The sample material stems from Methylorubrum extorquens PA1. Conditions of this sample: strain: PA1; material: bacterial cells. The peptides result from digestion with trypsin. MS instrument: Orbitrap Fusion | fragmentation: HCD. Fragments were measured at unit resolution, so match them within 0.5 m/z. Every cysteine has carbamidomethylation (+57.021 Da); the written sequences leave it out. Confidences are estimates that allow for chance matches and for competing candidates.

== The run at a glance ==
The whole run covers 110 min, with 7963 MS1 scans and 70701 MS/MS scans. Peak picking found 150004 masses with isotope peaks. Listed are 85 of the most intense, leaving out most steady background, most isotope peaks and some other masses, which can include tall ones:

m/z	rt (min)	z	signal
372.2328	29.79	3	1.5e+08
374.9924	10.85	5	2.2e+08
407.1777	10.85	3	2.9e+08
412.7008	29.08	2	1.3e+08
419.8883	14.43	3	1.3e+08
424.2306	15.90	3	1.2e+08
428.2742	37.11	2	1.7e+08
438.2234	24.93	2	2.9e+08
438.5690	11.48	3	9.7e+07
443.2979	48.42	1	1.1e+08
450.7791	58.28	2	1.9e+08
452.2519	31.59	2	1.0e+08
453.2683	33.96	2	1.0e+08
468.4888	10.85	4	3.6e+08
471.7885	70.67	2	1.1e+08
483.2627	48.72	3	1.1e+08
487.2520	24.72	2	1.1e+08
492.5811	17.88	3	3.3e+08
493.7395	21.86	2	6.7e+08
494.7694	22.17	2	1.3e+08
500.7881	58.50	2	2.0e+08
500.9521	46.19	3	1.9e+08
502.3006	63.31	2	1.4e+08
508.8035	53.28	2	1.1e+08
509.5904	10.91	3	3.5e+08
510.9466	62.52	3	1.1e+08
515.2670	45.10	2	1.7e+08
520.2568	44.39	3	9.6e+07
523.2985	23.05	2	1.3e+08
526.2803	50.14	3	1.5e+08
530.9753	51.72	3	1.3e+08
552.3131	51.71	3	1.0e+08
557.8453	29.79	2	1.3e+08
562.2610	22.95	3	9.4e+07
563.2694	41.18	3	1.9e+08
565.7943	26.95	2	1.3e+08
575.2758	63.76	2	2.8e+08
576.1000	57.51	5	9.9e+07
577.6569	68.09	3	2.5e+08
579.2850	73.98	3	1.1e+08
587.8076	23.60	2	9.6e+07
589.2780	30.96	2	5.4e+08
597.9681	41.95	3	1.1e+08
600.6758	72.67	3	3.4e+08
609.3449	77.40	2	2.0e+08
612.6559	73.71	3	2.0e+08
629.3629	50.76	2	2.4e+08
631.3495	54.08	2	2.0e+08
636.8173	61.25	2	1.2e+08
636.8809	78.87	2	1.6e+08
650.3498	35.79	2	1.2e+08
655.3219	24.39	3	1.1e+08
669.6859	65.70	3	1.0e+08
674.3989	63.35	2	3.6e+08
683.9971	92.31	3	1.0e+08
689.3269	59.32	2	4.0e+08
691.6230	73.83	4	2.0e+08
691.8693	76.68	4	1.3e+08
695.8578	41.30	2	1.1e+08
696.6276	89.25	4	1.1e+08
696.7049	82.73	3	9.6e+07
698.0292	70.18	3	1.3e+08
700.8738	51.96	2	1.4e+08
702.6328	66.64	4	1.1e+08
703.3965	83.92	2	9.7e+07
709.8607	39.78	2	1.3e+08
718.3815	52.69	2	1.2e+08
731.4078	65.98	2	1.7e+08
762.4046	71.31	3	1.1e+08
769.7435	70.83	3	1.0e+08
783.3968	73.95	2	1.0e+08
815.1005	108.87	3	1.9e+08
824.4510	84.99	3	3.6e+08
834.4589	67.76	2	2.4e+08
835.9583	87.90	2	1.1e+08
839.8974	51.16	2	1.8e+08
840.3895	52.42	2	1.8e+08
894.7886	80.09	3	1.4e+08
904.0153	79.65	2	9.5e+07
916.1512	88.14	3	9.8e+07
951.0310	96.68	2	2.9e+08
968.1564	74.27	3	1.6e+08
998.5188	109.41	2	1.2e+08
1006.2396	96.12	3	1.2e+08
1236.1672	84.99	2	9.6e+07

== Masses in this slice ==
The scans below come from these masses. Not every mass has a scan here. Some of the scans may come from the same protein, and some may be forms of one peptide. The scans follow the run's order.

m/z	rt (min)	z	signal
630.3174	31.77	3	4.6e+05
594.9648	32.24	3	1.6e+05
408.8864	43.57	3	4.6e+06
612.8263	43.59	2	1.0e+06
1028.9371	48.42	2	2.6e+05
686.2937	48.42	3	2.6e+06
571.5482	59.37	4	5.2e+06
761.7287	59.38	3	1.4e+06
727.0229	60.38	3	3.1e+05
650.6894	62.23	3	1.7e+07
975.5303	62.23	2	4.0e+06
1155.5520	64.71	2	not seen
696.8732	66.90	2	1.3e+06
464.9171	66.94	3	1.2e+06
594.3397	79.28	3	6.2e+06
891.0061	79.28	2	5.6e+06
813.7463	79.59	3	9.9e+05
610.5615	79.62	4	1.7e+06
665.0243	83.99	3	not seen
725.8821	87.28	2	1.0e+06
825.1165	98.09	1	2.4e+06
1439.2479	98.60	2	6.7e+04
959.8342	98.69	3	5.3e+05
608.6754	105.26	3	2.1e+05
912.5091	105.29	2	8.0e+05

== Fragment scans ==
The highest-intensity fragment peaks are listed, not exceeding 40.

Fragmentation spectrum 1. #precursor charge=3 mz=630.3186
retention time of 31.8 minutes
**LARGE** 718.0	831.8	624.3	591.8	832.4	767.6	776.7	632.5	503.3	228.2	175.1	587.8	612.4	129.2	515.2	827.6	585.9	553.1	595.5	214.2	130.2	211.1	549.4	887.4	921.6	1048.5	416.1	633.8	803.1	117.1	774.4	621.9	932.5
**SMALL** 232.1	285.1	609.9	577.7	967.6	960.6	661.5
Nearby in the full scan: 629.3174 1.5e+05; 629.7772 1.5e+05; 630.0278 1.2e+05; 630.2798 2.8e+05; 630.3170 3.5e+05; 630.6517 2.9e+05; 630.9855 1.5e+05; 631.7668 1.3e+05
Peak annotations: 175.1 -> y1 +R, 232.1 -> y2 +G, 1048.5 -> y10, 718.0 -> y14²⁺, 767.6 -> y15²⁺ +V, 803.1 -> y16²⁺ +A, 831.8 -> y17²⁺ +G, 228.2 -> b2 +VQ, 285.1 -> b3 +G, 214.2 -> y2-H2O, 887.4 -> y8-NH3, 211.1 -> b2-NH3, 967.6 -> b11-H2O, 624.3 -> parent-H2O³⁺
Leading candidate: VQGAVGDLTGSKNDSVEGR
Confidence in the match: strong, 90%
From: DUF883 family protein (KEC54_01730, A0AAX3WGD2, Methylorubrum extorquens)

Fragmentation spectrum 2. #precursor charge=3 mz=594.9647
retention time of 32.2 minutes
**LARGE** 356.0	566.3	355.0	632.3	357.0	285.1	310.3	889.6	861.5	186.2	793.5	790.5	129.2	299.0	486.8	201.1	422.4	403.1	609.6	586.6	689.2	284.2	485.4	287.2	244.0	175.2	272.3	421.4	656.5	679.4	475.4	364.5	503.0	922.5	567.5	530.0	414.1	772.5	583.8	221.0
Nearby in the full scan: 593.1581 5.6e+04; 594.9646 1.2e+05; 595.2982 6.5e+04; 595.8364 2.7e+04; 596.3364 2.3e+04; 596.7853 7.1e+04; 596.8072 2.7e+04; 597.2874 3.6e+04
Peak annotations: 403.1 -> y4, 566.3 -> y5 +Y, 679.4 -> y6 +L, 793.5 -> y7 +N, 922.5 -> y8 +E, 632.3 -> b5, 689.2 -> b6 +G, 790.5 -> b7 +T, 861.5 -> b8 +A, 609.6 -> b11²⁺ +ENL, 129.2 -> y1-H2O, 287.2 -> b2-NH3, 772.5 -> b7-H2O, 422.4 -> b8-H2O²⁺, 567.5 -> y5+i
Leading candidate: FREAQGTAENLYGQAK
Confidence in the match: very strong, 99%
From: DUF883 family protein (KEC54_01730, A0AAX3WGD2, Methylorubrum extorquens)

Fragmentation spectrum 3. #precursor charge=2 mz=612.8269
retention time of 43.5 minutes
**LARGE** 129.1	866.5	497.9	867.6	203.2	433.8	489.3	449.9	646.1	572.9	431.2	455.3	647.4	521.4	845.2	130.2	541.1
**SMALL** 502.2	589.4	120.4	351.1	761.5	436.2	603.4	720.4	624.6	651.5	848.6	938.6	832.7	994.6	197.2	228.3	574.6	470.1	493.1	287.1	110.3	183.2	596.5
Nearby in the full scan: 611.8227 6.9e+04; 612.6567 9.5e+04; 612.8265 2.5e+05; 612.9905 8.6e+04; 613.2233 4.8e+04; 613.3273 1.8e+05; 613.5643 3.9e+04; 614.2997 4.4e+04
Peak annotations: 436.2 -> y4, 866.5 -> y8, 433.8 -> y8²⁺, 994.6 -> y9 +K, 497.9 -> y9²⁺, 603.4 -> b5, 129.1 -> y1-H2O, 203.2 -> a2, 120.4 -> imm(F), 867.6 -> y8+i
Leading candidate: MVKPFADAAFK
Confidence in the match: very strong, 99%
From: Parvulin-like PPIase (BK022_07990, A0A1S1P6Y4, Methylorubrum extorquens)

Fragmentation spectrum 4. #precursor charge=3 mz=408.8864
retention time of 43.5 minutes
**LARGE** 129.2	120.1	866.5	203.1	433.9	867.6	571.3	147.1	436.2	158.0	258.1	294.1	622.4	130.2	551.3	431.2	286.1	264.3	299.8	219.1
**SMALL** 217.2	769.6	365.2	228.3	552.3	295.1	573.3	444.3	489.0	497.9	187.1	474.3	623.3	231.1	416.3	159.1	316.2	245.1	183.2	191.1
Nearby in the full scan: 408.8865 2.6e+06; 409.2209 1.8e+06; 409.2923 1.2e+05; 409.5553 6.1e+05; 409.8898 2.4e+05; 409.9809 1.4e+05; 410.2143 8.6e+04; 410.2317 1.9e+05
Same neutral mass as scan 3, at another charge and at about the same time. Shared peaks include scan 3's y4, y8, y8²⁺ and y9²⁺.
Peak annotations: 147.1 -> y1 +K, 294.1 -> y2 +F, 365.2 -> y3 +A, 183.2 -> y3²⁺, 436.2 -> y4 +A, 551.3 -> y5 +D, 622.4 -> y6 +A, 769.6 -> y7 +F, 866.5 -> y8 +P, 433.9 -> y8²⁺, 497.9 -> y9²⁺ +K, 231.1 -> b2 +MV, 431.2 -> b8²⁺, 129.2 -> y1-H2O, 203.1 -> a2, 120.1 -> imm(F), 623.3 -> y6+i, 867.6 -> y8+i
Leading candidate: MVKPFADAAFK
Confidence in the match: very strong, 99%
From: Parvulin-like PPIase (BK022_07990, A0A1S1P6Y4, Methylorubrum extorquens)

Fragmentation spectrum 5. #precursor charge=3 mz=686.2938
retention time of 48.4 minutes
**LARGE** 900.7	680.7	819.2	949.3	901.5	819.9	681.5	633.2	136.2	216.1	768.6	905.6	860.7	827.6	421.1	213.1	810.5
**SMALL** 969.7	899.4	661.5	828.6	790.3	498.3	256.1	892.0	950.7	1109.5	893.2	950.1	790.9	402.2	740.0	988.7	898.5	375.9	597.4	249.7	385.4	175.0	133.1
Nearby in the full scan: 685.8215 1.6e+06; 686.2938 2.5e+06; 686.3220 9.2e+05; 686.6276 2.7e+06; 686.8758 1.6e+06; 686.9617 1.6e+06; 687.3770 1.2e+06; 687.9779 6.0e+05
Peak annotations: 175.0 -> y1 +R, 498.3 -> y3 +YC, 249.7 -> y3²⁺, 597.4 -> y4 +V, 768.6 -> y6 +GN, 740.0 -> y11²⁺, 790.3 -> y12²⁺ +T, 819.2 -> y13²⁺ +G, 900.7 -> y14²⁺ +Y, 949.3 -> y15²⁺ +P, 633.2 -> y15³⁺, 421.1 -> b3 +CPY, 1109.5 -> b9-NH3, 133.1 -> a1, 680.7 -> parent-H2O³⁺, 136.2 -> imm(Y)
Leading candidate: CPYGTFRDEYGNVYCR
Confidence in the match: very strong, 99%
From: Glycine zipper domain-containing protein (KEC54_04725, A0AAX3WHR9, Methylorubrum extorquens)

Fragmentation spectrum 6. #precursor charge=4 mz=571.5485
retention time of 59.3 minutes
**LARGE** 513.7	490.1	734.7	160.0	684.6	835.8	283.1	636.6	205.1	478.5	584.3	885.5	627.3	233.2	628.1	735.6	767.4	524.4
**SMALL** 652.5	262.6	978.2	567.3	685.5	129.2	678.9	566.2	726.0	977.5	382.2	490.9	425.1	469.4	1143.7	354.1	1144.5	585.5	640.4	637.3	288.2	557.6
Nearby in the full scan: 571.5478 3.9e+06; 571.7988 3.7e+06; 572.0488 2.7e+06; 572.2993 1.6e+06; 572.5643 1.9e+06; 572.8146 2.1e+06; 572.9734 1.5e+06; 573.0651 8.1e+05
Peak annotations: 288.2 -> y2 +LR, 524.4 -> y4 +HV, 262.6 -> y4²⁺, 767.4 -> y6 +GW, 1143.7 -> y9 +TQF, 636.6 -> y10²⁺ +K, 734.7 -> y12²⁺ +PV, 490.1 -> y12³⁺, 835.8 -> y14²⁺ +SD, 557.6 -> y14³⁺, 977.5 -> y17²⁺ +GQV, 684.6 -> y18³⁺ +P, 233.2 -> b2 +MT, 205.1 -> a2, 567.3 -> parent-H2O⁴⁺
Leading candidate: MTPGQVSDPVKTQFGWHVLR
Confidence in the match: very strong, 99%
From: Parvulin-like PPIase (BK022_07990, A0A1S1P6Y4, Methylorubrum extorquens)

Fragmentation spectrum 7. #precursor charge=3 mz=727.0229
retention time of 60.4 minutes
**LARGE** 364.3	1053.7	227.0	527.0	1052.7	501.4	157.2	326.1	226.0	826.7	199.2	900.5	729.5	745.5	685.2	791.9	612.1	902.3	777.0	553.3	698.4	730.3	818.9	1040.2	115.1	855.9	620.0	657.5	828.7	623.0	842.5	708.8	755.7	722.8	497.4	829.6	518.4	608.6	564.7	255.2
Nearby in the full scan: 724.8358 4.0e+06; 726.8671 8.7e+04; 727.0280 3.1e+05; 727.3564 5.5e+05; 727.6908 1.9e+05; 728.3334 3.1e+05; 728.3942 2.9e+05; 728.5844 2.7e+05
Peak annotations: 501.4 -> y5, 364.3 -> y7²⁺ +PE, 826.7 -> y8 +V, 1052.7 -> y10 +PE, 527.0 -> y10²⁺, 902.3 -> b9, 564.7 -> b11²⁺ +PQ, 157.2 -> y1-H2O
Leading candidate: GESVDGEVEPQPEVPEGGLVR
Confidence in the match: strong, 90%
From: HPr family phosphocarrier protein (BK022_20450, A0A1S1P253, Methylorubrum extorquens)

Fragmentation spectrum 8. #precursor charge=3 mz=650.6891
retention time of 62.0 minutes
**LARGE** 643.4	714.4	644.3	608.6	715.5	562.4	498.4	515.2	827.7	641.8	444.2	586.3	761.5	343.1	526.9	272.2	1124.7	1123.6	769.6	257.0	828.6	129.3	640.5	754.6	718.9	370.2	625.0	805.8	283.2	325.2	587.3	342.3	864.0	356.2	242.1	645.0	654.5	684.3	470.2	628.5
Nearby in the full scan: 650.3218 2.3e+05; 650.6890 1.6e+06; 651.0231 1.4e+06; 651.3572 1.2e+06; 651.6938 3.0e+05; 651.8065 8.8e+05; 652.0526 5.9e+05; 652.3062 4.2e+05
Peak annotations: 272.2 -> y2 +PR, 343.1 -> y3 +A, 444.2 -> y4 +T, 515.2 -> y5 +A, 586.3 -> y6 +A, 643.4 -> y7 +G, 714.4 -> y8 +A, 827.7 -> y9 +I, 257.0 -> b4, 370.2 -> b5 +L, 640.5 -> b9, 526.9 -> b15²⁺, 1123.6 -> b16 +A, 562.4 -> b16²⁺, 654.5 -> b18²⁺ +IA, 325.2 -> y3-H2O, 342.3 -> a5, 129.3 -> b2 or b4²⁺, 470.2 -> b13²⁺ or a7, 645.0 -> parent-H2O³⁺, 587.3 -> y6+i, 644.3 -> y7+i, 715.5 -> y8+i, 828.6 -> y9+i
Leading candidate: AGGALAGAAIGGAGGAIAGAATAPR
Confidence in the match: very strong, 99%
From: Glycine zipper domain-containing protein (KEC54_04725, A0AAX3WHR9, Methylorubrum extorquens)

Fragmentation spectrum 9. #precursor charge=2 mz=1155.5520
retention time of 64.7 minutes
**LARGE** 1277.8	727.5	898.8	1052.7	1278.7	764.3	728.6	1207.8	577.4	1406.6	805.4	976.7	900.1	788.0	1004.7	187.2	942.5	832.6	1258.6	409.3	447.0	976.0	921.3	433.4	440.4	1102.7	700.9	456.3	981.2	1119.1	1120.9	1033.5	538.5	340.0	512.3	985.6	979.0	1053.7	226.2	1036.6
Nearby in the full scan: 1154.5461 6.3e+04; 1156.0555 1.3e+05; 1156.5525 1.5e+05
Peak annotations: 727.5 -> y7, 1052.7 -> y10 +PEV, 1277.8 -> y12 +PQ, 805.4 -> b8, 1033.5 -> b10 +VE, 1258.6 -> b12 +PQ, 728.6 -> y7+i, 1053.7 -> y10+i, 1278.7 -> y12+i
Leading candidate: MGESVDGEVEPQPEVPEGGLVR
Confidence in the match: weak, 60%
From: HPr family phosphocarrier protein (BK022_20450, A0A1S1P253, Methylorubrum extorquens), if the peptide is right

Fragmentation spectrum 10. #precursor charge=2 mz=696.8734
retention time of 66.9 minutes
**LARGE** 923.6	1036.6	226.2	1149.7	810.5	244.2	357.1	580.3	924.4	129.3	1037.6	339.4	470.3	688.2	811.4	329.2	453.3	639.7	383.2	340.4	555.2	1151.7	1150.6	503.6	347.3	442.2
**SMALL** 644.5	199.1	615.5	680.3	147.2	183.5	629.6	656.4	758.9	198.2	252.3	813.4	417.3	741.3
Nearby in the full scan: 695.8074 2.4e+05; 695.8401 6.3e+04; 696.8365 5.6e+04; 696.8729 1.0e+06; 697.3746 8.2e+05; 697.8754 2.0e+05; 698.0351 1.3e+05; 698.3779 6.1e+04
Peak annotations: 417.3 -> y3 +LER, 580.3 -> y4 +Y, 810.5 -> y6 +DD, 923.6 -> y7 +L, 1036.6 -> y8 +L, 1149.7 -> y9 +L, 639.7 -> y10²⁺ +K, 244.2 -> b2 +DK, 357.1 -> b3 +L, 470.3 -> b4 +L, 813.4 -> b7 +LDD, 226.2 -> b2-H2O, 329.2 -> a3, 339.4 -> y5-H2O²⁺ or b3-H2O, 453.3 -> b4-NH3 or y7-H2O²⁺, 688.2 -> parent-H2O²⁺, 811.4 -> y6+i, 924.4 -> y7+i, 1037.6 -> y8+i, 1150.6 -> y9+i
Leading candidate: DKLLLDDYLER
Confidence in the match: very strong, 99%
From: Parvulin-like PPIase (BK022_07990, A0A1S1P6Y4, Methylorubrum extorquens)

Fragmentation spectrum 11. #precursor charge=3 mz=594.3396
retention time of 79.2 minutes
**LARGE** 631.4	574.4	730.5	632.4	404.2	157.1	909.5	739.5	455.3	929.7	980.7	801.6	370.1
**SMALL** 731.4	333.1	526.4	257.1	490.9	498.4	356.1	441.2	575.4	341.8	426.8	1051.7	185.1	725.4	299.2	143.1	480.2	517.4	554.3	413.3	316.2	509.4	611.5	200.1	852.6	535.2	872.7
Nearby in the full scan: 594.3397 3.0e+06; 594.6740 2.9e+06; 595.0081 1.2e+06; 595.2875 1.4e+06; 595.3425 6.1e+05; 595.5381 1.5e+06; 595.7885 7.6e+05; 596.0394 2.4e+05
Peak annotations: 333.1 -> y3 +TGR, 404.2 -> y4 +A, 574.4 -> y6 +GL, 631.4 -> y7 +G, 730.5 -> y8 +V, 801.6 -> y9 +A, 872.7 -> y10 +A, 929.7 -> y11 +G, 185.1 -> b2 +AL, 299.2 -> b4 +GG, 370.1 -> b5 +A, 441.2 -> b6 +A, 554.3 -> b7 +L, 611.5 -> b8 +G, 739.5 -> b10 +AG, 852.6 -> b11 +L, 426.8 -> b11²⁺, 909.5 -> b12 +G, 455.3 -> b12²⁺, 980.7 -> b13 +A, 490.9 -> b13²⁺, 1051.7 -> b14 +A, 413.3 -> a6, 157.1 -> y1-H2O or a2, 526.4 -> b14²⁺ or a7, 575.4 -> y6+i, 632.4 -> y7+i, 731.4 -> y8+i
Leading candidate: ALGGAALGAGLGAAVGGLATGR
Confidence in the match: very strong, 99%
From: Glycine zipper domain-containing protein (KEC54_04725, A0AAX3WHR9, Methylorubrum extorquens)

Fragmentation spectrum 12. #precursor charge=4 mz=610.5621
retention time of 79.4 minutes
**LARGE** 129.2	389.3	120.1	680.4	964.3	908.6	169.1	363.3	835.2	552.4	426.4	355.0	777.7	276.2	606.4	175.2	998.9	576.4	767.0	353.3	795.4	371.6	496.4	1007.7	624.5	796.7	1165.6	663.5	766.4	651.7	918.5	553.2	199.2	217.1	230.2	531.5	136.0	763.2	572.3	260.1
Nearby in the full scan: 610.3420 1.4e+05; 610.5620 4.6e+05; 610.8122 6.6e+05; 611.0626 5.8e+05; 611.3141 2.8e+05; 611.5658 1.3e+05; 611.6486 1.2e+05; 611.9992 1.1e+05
Peak annotations: 175.2 -> y1 +R, 276.2 -> y2 +T, 389.3 -> y3 +L, 552.4 -> y4 +Y, 680.4 -> y5 +Q, 795.4 -> y6 +D, 1165.6 -> y9 +EQI, 777.7 -> y12²⁺ +EMK, 835.2 -> y13²⁺ +D, 1007.7 -> y16²⁺ +PTF, 230.2 -> b2 +TK, 426.4 -> b4 +PV, 624.5 -> b6 +PT, 766.4 -> b13²⁺, 663.5 -> y5-NH3, 908.6 -> y7 or y14²⁺, 120.1 -> imm(F), 136.0 -> imm(Y)
Leading candidate: TKPVPTFDEMKEQIDQYLTR
Confidence in the match: very strong, 99%
From: Parvulin-like PPIase (BK022_07990, A0A1S1P6Y4, Methylorubrum extorquens)

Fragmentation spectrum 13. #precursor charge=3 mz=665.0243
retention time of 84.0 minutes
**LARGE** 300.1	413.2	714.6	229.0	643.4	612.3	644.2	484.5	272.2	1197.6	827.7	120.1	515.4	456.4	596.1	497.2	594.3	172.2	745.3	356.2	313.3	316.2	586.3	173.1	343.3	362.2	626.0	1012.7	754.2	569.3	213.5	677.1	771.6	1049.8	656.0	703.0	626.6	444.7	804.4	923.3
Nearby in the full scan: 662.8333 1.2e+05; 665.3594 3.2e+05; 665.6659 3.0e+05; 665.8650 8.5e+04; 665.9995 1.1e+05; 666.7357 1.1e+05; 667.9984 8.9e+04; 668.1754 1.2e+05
Compared with scan 8, the neutral mass is about 43.01 Da heavier. Shared peaks include scan 8's y2, y3, y5, y6, y7, y8 and y9. Moved by the same mass: scan 8's b4 to 300.1, b5 to 413.2.
Peak annotations: 272.2 -> y2 +PR, 343.3 -> y3 +A, 515.4 -> y5 +AT, 586.3 -> y6 +A, 643.4 -> y7 +G, 714.6 -> y8 +A, 827.7 -> y9 +I, 1197.6 -> y15, 656.0 -> y16²⁺ +I, 300.1 -> b4, 413.2 -> b5 +L, 612.3 -> b8 +AGA, 497.2 -> y5-H2O, 569.3 -> y6-NH3, 594.3 -> b8-H2O, 172.2 -> y3²⁺ or b2
Leading candidate: [Carbamyl]-AGGALAGAAIGGAGGAIAGAATAPR
Confidence in the match: strong, 90%
From: Glycine zipper domain-containing protein (KEC54_04725, A0AAX3WHR9, Methylorubrum extorquens)

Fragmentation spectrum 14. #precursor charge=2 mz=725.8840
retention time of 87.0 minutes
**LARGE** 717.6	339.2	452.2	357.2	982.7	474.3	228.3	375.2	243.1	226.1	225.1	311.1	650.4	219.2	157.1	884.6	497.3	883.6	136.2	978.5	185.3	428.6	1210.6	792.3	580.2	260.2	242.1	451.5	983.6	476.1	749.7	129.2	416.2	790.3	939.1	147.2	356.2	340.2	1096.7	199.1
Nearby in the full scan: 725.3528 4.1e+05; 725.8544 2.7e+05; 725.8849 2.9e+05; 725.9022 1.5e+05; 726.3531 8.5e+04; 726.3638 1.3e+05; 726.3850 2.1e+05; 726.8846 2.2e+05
Peak annotations: 147.2 -> y1 +K, 260.2 -> y2 +L, 375.2 -> y3 +D, 474.3 -> y4 +V, 883.6 -> y7 +DYM, 982.7 -> y8 +V, 243.1 -> b2 +QN, 356.2 -> b3 +L, 129.2 -> y1-H2O, 225.1 -> b2-H2O, 226.1 -> b2-NH3, 339.2 -> b3-NH3, 452.2 -> b4-NH3, 136.2 -> imm(Y), 983.6 -> y8+i
Leading candidate: QNLLVDYMVDLK
Confidence in the match: very strong, 99%
From: Parvulin-like PPIase (BK022_07990, A0A1S1P6Y4, Methylorubrum extorquens)

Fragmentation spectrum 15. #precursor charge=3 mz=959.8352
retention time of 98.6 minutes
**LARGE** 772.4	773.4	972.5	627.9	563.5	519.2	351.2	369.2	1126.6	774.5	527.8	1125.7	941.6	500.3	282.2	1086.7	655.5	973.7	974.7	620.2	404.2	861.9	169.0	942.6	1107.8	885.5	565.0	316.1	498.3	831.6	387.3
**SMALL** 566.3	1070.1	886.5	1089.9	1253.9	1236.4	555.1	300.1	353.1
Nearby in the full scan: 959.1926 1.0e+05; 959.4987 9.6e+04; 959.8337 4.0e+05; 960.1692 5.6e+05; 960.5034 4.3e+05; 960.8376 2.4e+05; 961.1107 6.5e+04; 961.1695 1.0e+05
Peak annotations: 404.2 -> y4, 519.2 -> y5 +D, 772.4 -> y8 +PGV, 885.5 -> y9 +L, 972.5 -> y10 +S, 1253.9 -> y13 +PAL, 941.6 -> b10, 1125.7 -> b12 +LA, 563.5 -> b12²⁺, 655.5 -> b14²⁺ +IA, 861.9 -> b18²⁺, 566.3 -> b6-NH3, 773.4 -> y8+i, 973.7 -> y10+i
Leading candidate: VNGQAITAADLAIAAEDPALSLPGVDEGAK
Confidence in the match: strong, 90%
From: Parvulin-like PPIase (BK022_07990, A0A1S1P6Y4, Methylorubrum extorquens)

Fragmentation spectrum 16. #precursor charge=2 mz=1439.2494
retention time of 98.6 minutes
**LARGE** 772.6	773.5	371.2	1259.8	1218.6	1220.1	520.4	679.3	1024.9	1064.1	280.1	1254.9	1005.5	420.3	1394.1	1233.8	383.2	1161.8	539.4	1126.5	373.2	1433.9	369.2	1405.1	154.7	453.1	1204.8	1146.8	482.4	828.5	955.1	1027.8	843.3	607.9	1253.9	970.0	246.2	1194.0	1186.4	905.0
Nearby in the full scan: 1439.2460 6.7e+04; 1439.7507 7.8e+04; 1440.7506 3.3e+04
Peak annotations: 772.6 -> y8, 1253.9 -> y13, 1204.8 -> y25²⁺, 453.1 -> b5-NH3, 371.2 -> a4, 773.5 -> y8+i
Leading candidate: VNGQAITAADLAIAAEDPALSLPGVDEGAK
Confidence in the match: weak, 60%
From: Parvulin-like PPIase (BK022_07990, A0A1S1P6Y4, Methylorubrum extorquens), if the peptide is right

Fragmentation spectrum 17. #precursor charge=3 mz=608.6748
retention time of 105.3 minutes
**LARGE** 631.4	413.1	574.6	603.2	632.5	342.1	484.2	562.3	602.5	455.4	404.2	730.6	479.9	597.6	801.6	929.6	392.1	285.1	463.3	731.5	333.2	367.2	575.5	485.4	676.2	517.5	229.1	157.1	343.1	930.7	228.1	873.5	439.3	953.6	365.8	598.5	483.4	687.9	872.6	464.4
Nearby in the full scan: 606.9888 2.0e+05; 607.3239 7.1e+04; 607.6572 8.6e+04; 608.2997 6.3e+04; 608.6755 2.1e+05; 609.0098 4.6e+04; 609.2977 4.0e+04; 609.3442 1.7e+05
Compared with scan 11, the neutral mass is about 43.01 Da heavier. Recurring here: scan 11's y3, y4, y6, y7, y8, y9, y10 and y11. Shifted by that mass: that scan's b2 to 228.1, b4 to 342.1, b5 to 413.1, b6 to 484.2.
Peak annotations: 333.2 -> y3 +TGR, 404.2 -> y4 +A, 517.5 -> y5 +L, 574.6 -> y6 +G, 631.4 -> y7 +G, 730.6 -> y8 +V, 365.8 -> y8²⁺, 801.6 -> y9 +A, 872.6 -> y10 +A, 929.6 -> y11 +G, 228.1 -> b2 +[Carbamyl]-AL, 285.1 -> b3 +G, 342.1 -> b4 +G, 413.1 -> b5 +A, 484.2 -> b6 +A, 157.1 -> y1-H2O, 439.3 -> b11-H2O²⁺, 597.6 -> b15²⁺ or b7, 575.5 -> y6+i, 930.7 -> y11+i
Leading candidate: [Carbamyl]-ALGGAALGAGLGAAVGGLATGR
Confidence in the match: strong, 90%
From: Glycine zipper domain-containing protein (KEC54_04725, A0AAX3WHR9, Methylorubrum extorquens)

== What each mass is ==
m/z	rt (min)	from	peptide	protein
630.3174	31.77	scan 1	VQGAVGDLTGSKNDSVEGR	DUF883 family protein (A0AAX3WGD2)
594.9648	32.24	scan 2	FREAQGTAENLYGQAK	DUF883 family protein (A0AAX3WGD2)
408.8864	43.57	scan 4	MVKPFADAAFK	Parvulin-like PPIase (A0A1S1P6Y4)
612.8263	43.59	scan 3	MVKPFADAAFK	Parvulin-like PPIase (A0A1S1P6Y4)
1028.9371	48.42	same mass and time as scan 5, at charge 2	CPYGTFRDEYGNVYCR	Glycine zipper domain-containing protein (A0AAX3WHR9)
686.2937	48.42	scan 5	CPYGTFRDEYGNVYCR	Glycine zipper domain-containing protein (A0AAX3WHR9)
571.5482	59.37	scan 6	MTPGQVSDPVKTQFGWHVLR	Parvulin-like PPIase (A0A1S1P6Y4)
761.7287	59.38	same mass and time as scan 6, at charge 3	MTPGQVSDPVKTQFGWHVLR	Parvulin-like PPIase (A0A1S1P6Y4)
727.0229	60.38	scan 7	GESVDGEVEPQPEVPEGGLVR	HPr family phosphocarrier protein (A0A1S1P253)
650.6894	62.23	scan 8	AGGALAGAAIGGAGGAIAGAATAPR	Glycine zipper domain-containing protein (A0AAX3WHR9)
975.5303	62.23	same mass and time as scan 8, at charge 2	AGGALAGAAIGGAGGAIAGAATAPR	Glycine zipper domain-containing protein (A0AAX3WHR9)
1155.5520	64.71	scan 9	MGESVDGEVEPQPEVPEGGLVR (uncertain)	HPr family phosphocarrier protein (A0A1S1P253), if the peptide is right
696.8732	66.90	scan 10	DKLLLDDYLER	Parvulin-like PPIase (A0A1S1P6Y4)
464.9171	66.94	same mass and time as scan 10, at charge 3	DKLLLDDYLER	Parvulin-like PPIase (A0A1S1P6Y4)
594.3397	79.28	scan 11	ALGGAALGAGLGAAVGGLATGR	Glycine zipper domain-containing protein (A0AAX3WHR9)
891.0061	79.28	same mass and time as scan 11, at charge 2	ALGGAALGAGLGAAVGGLATGR	Glycine zipper domain-containing protein (A0AAX3WHR9)
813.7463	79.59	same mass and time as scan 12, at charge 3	TKPVPTFDEMKEQIDQYLTR	Parvulin-like PPIase (A0A1S1P6Y4)
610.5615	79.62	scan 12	TKPVPTFDEMKEQIDQYLTR	Parvulin-like PPIase (A0A1S1P6Y4)
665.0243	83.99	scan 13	[Carbamyl]-AGGALAGAAIGGAGGAIAGAATAPR	Glycine zipper domain-containing protein (A0AAX3WHR9)
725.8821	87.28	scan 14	QNLLVDYMVDLK	Parvulin-like PPIase (A0A1S1P6Y4)
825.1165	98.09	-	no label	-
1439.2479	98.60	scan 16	VNGQAITAADLAIAAEDPALSLPGVDEGAK (uncertain)	Parvulin-like PPIase (A0A1S1P6Y4), if the peptide is right
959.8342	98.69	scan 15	VNGQAITAADLAIAAEDPALSLPGVDEGAK	Parvulin-like PPIase (A0A1S1P6Y4)
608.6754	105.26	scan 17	[Carbamyl]-ALGGAALGAGLGAAVGGLATGR	Glycine zipper domain-containing protein (A0AAX3WHR9)
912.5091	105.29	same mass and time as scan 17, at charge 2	[Carbamyl]-ALGGAALGAGLGAAVGGLATGR	Glycine zipper domain-containing protein (A0AAX3WHR9)

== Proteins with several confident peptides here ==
- Scans 1 and 2: 2 peptides of DUF883 family protein (KEC54_01730, A0AAX3WGD2, Methylorubrum extorquens). These scans cover residues 18-52 of its 113 residues.
- Scans 3, 4, 6, 10, 12, 14 and 15: 6 peptides of Parvulin-like PPIase (BK022_07990, A0A1S1P6Y4, Methylorubrum extorquens). These scans cover residues 53-94, 120-130, 212-242 and 248-267 of its 300 residues. Scan 16 may belong here too.
- Scans 5, 8, 11, 13 and 17: 3 peptides of Glycine zipper domain-containing protein (KEC54_04725, A0AAX3WHR9, Methylorubrum extorquens). These scans cover residues 27-89 of its 89 residues.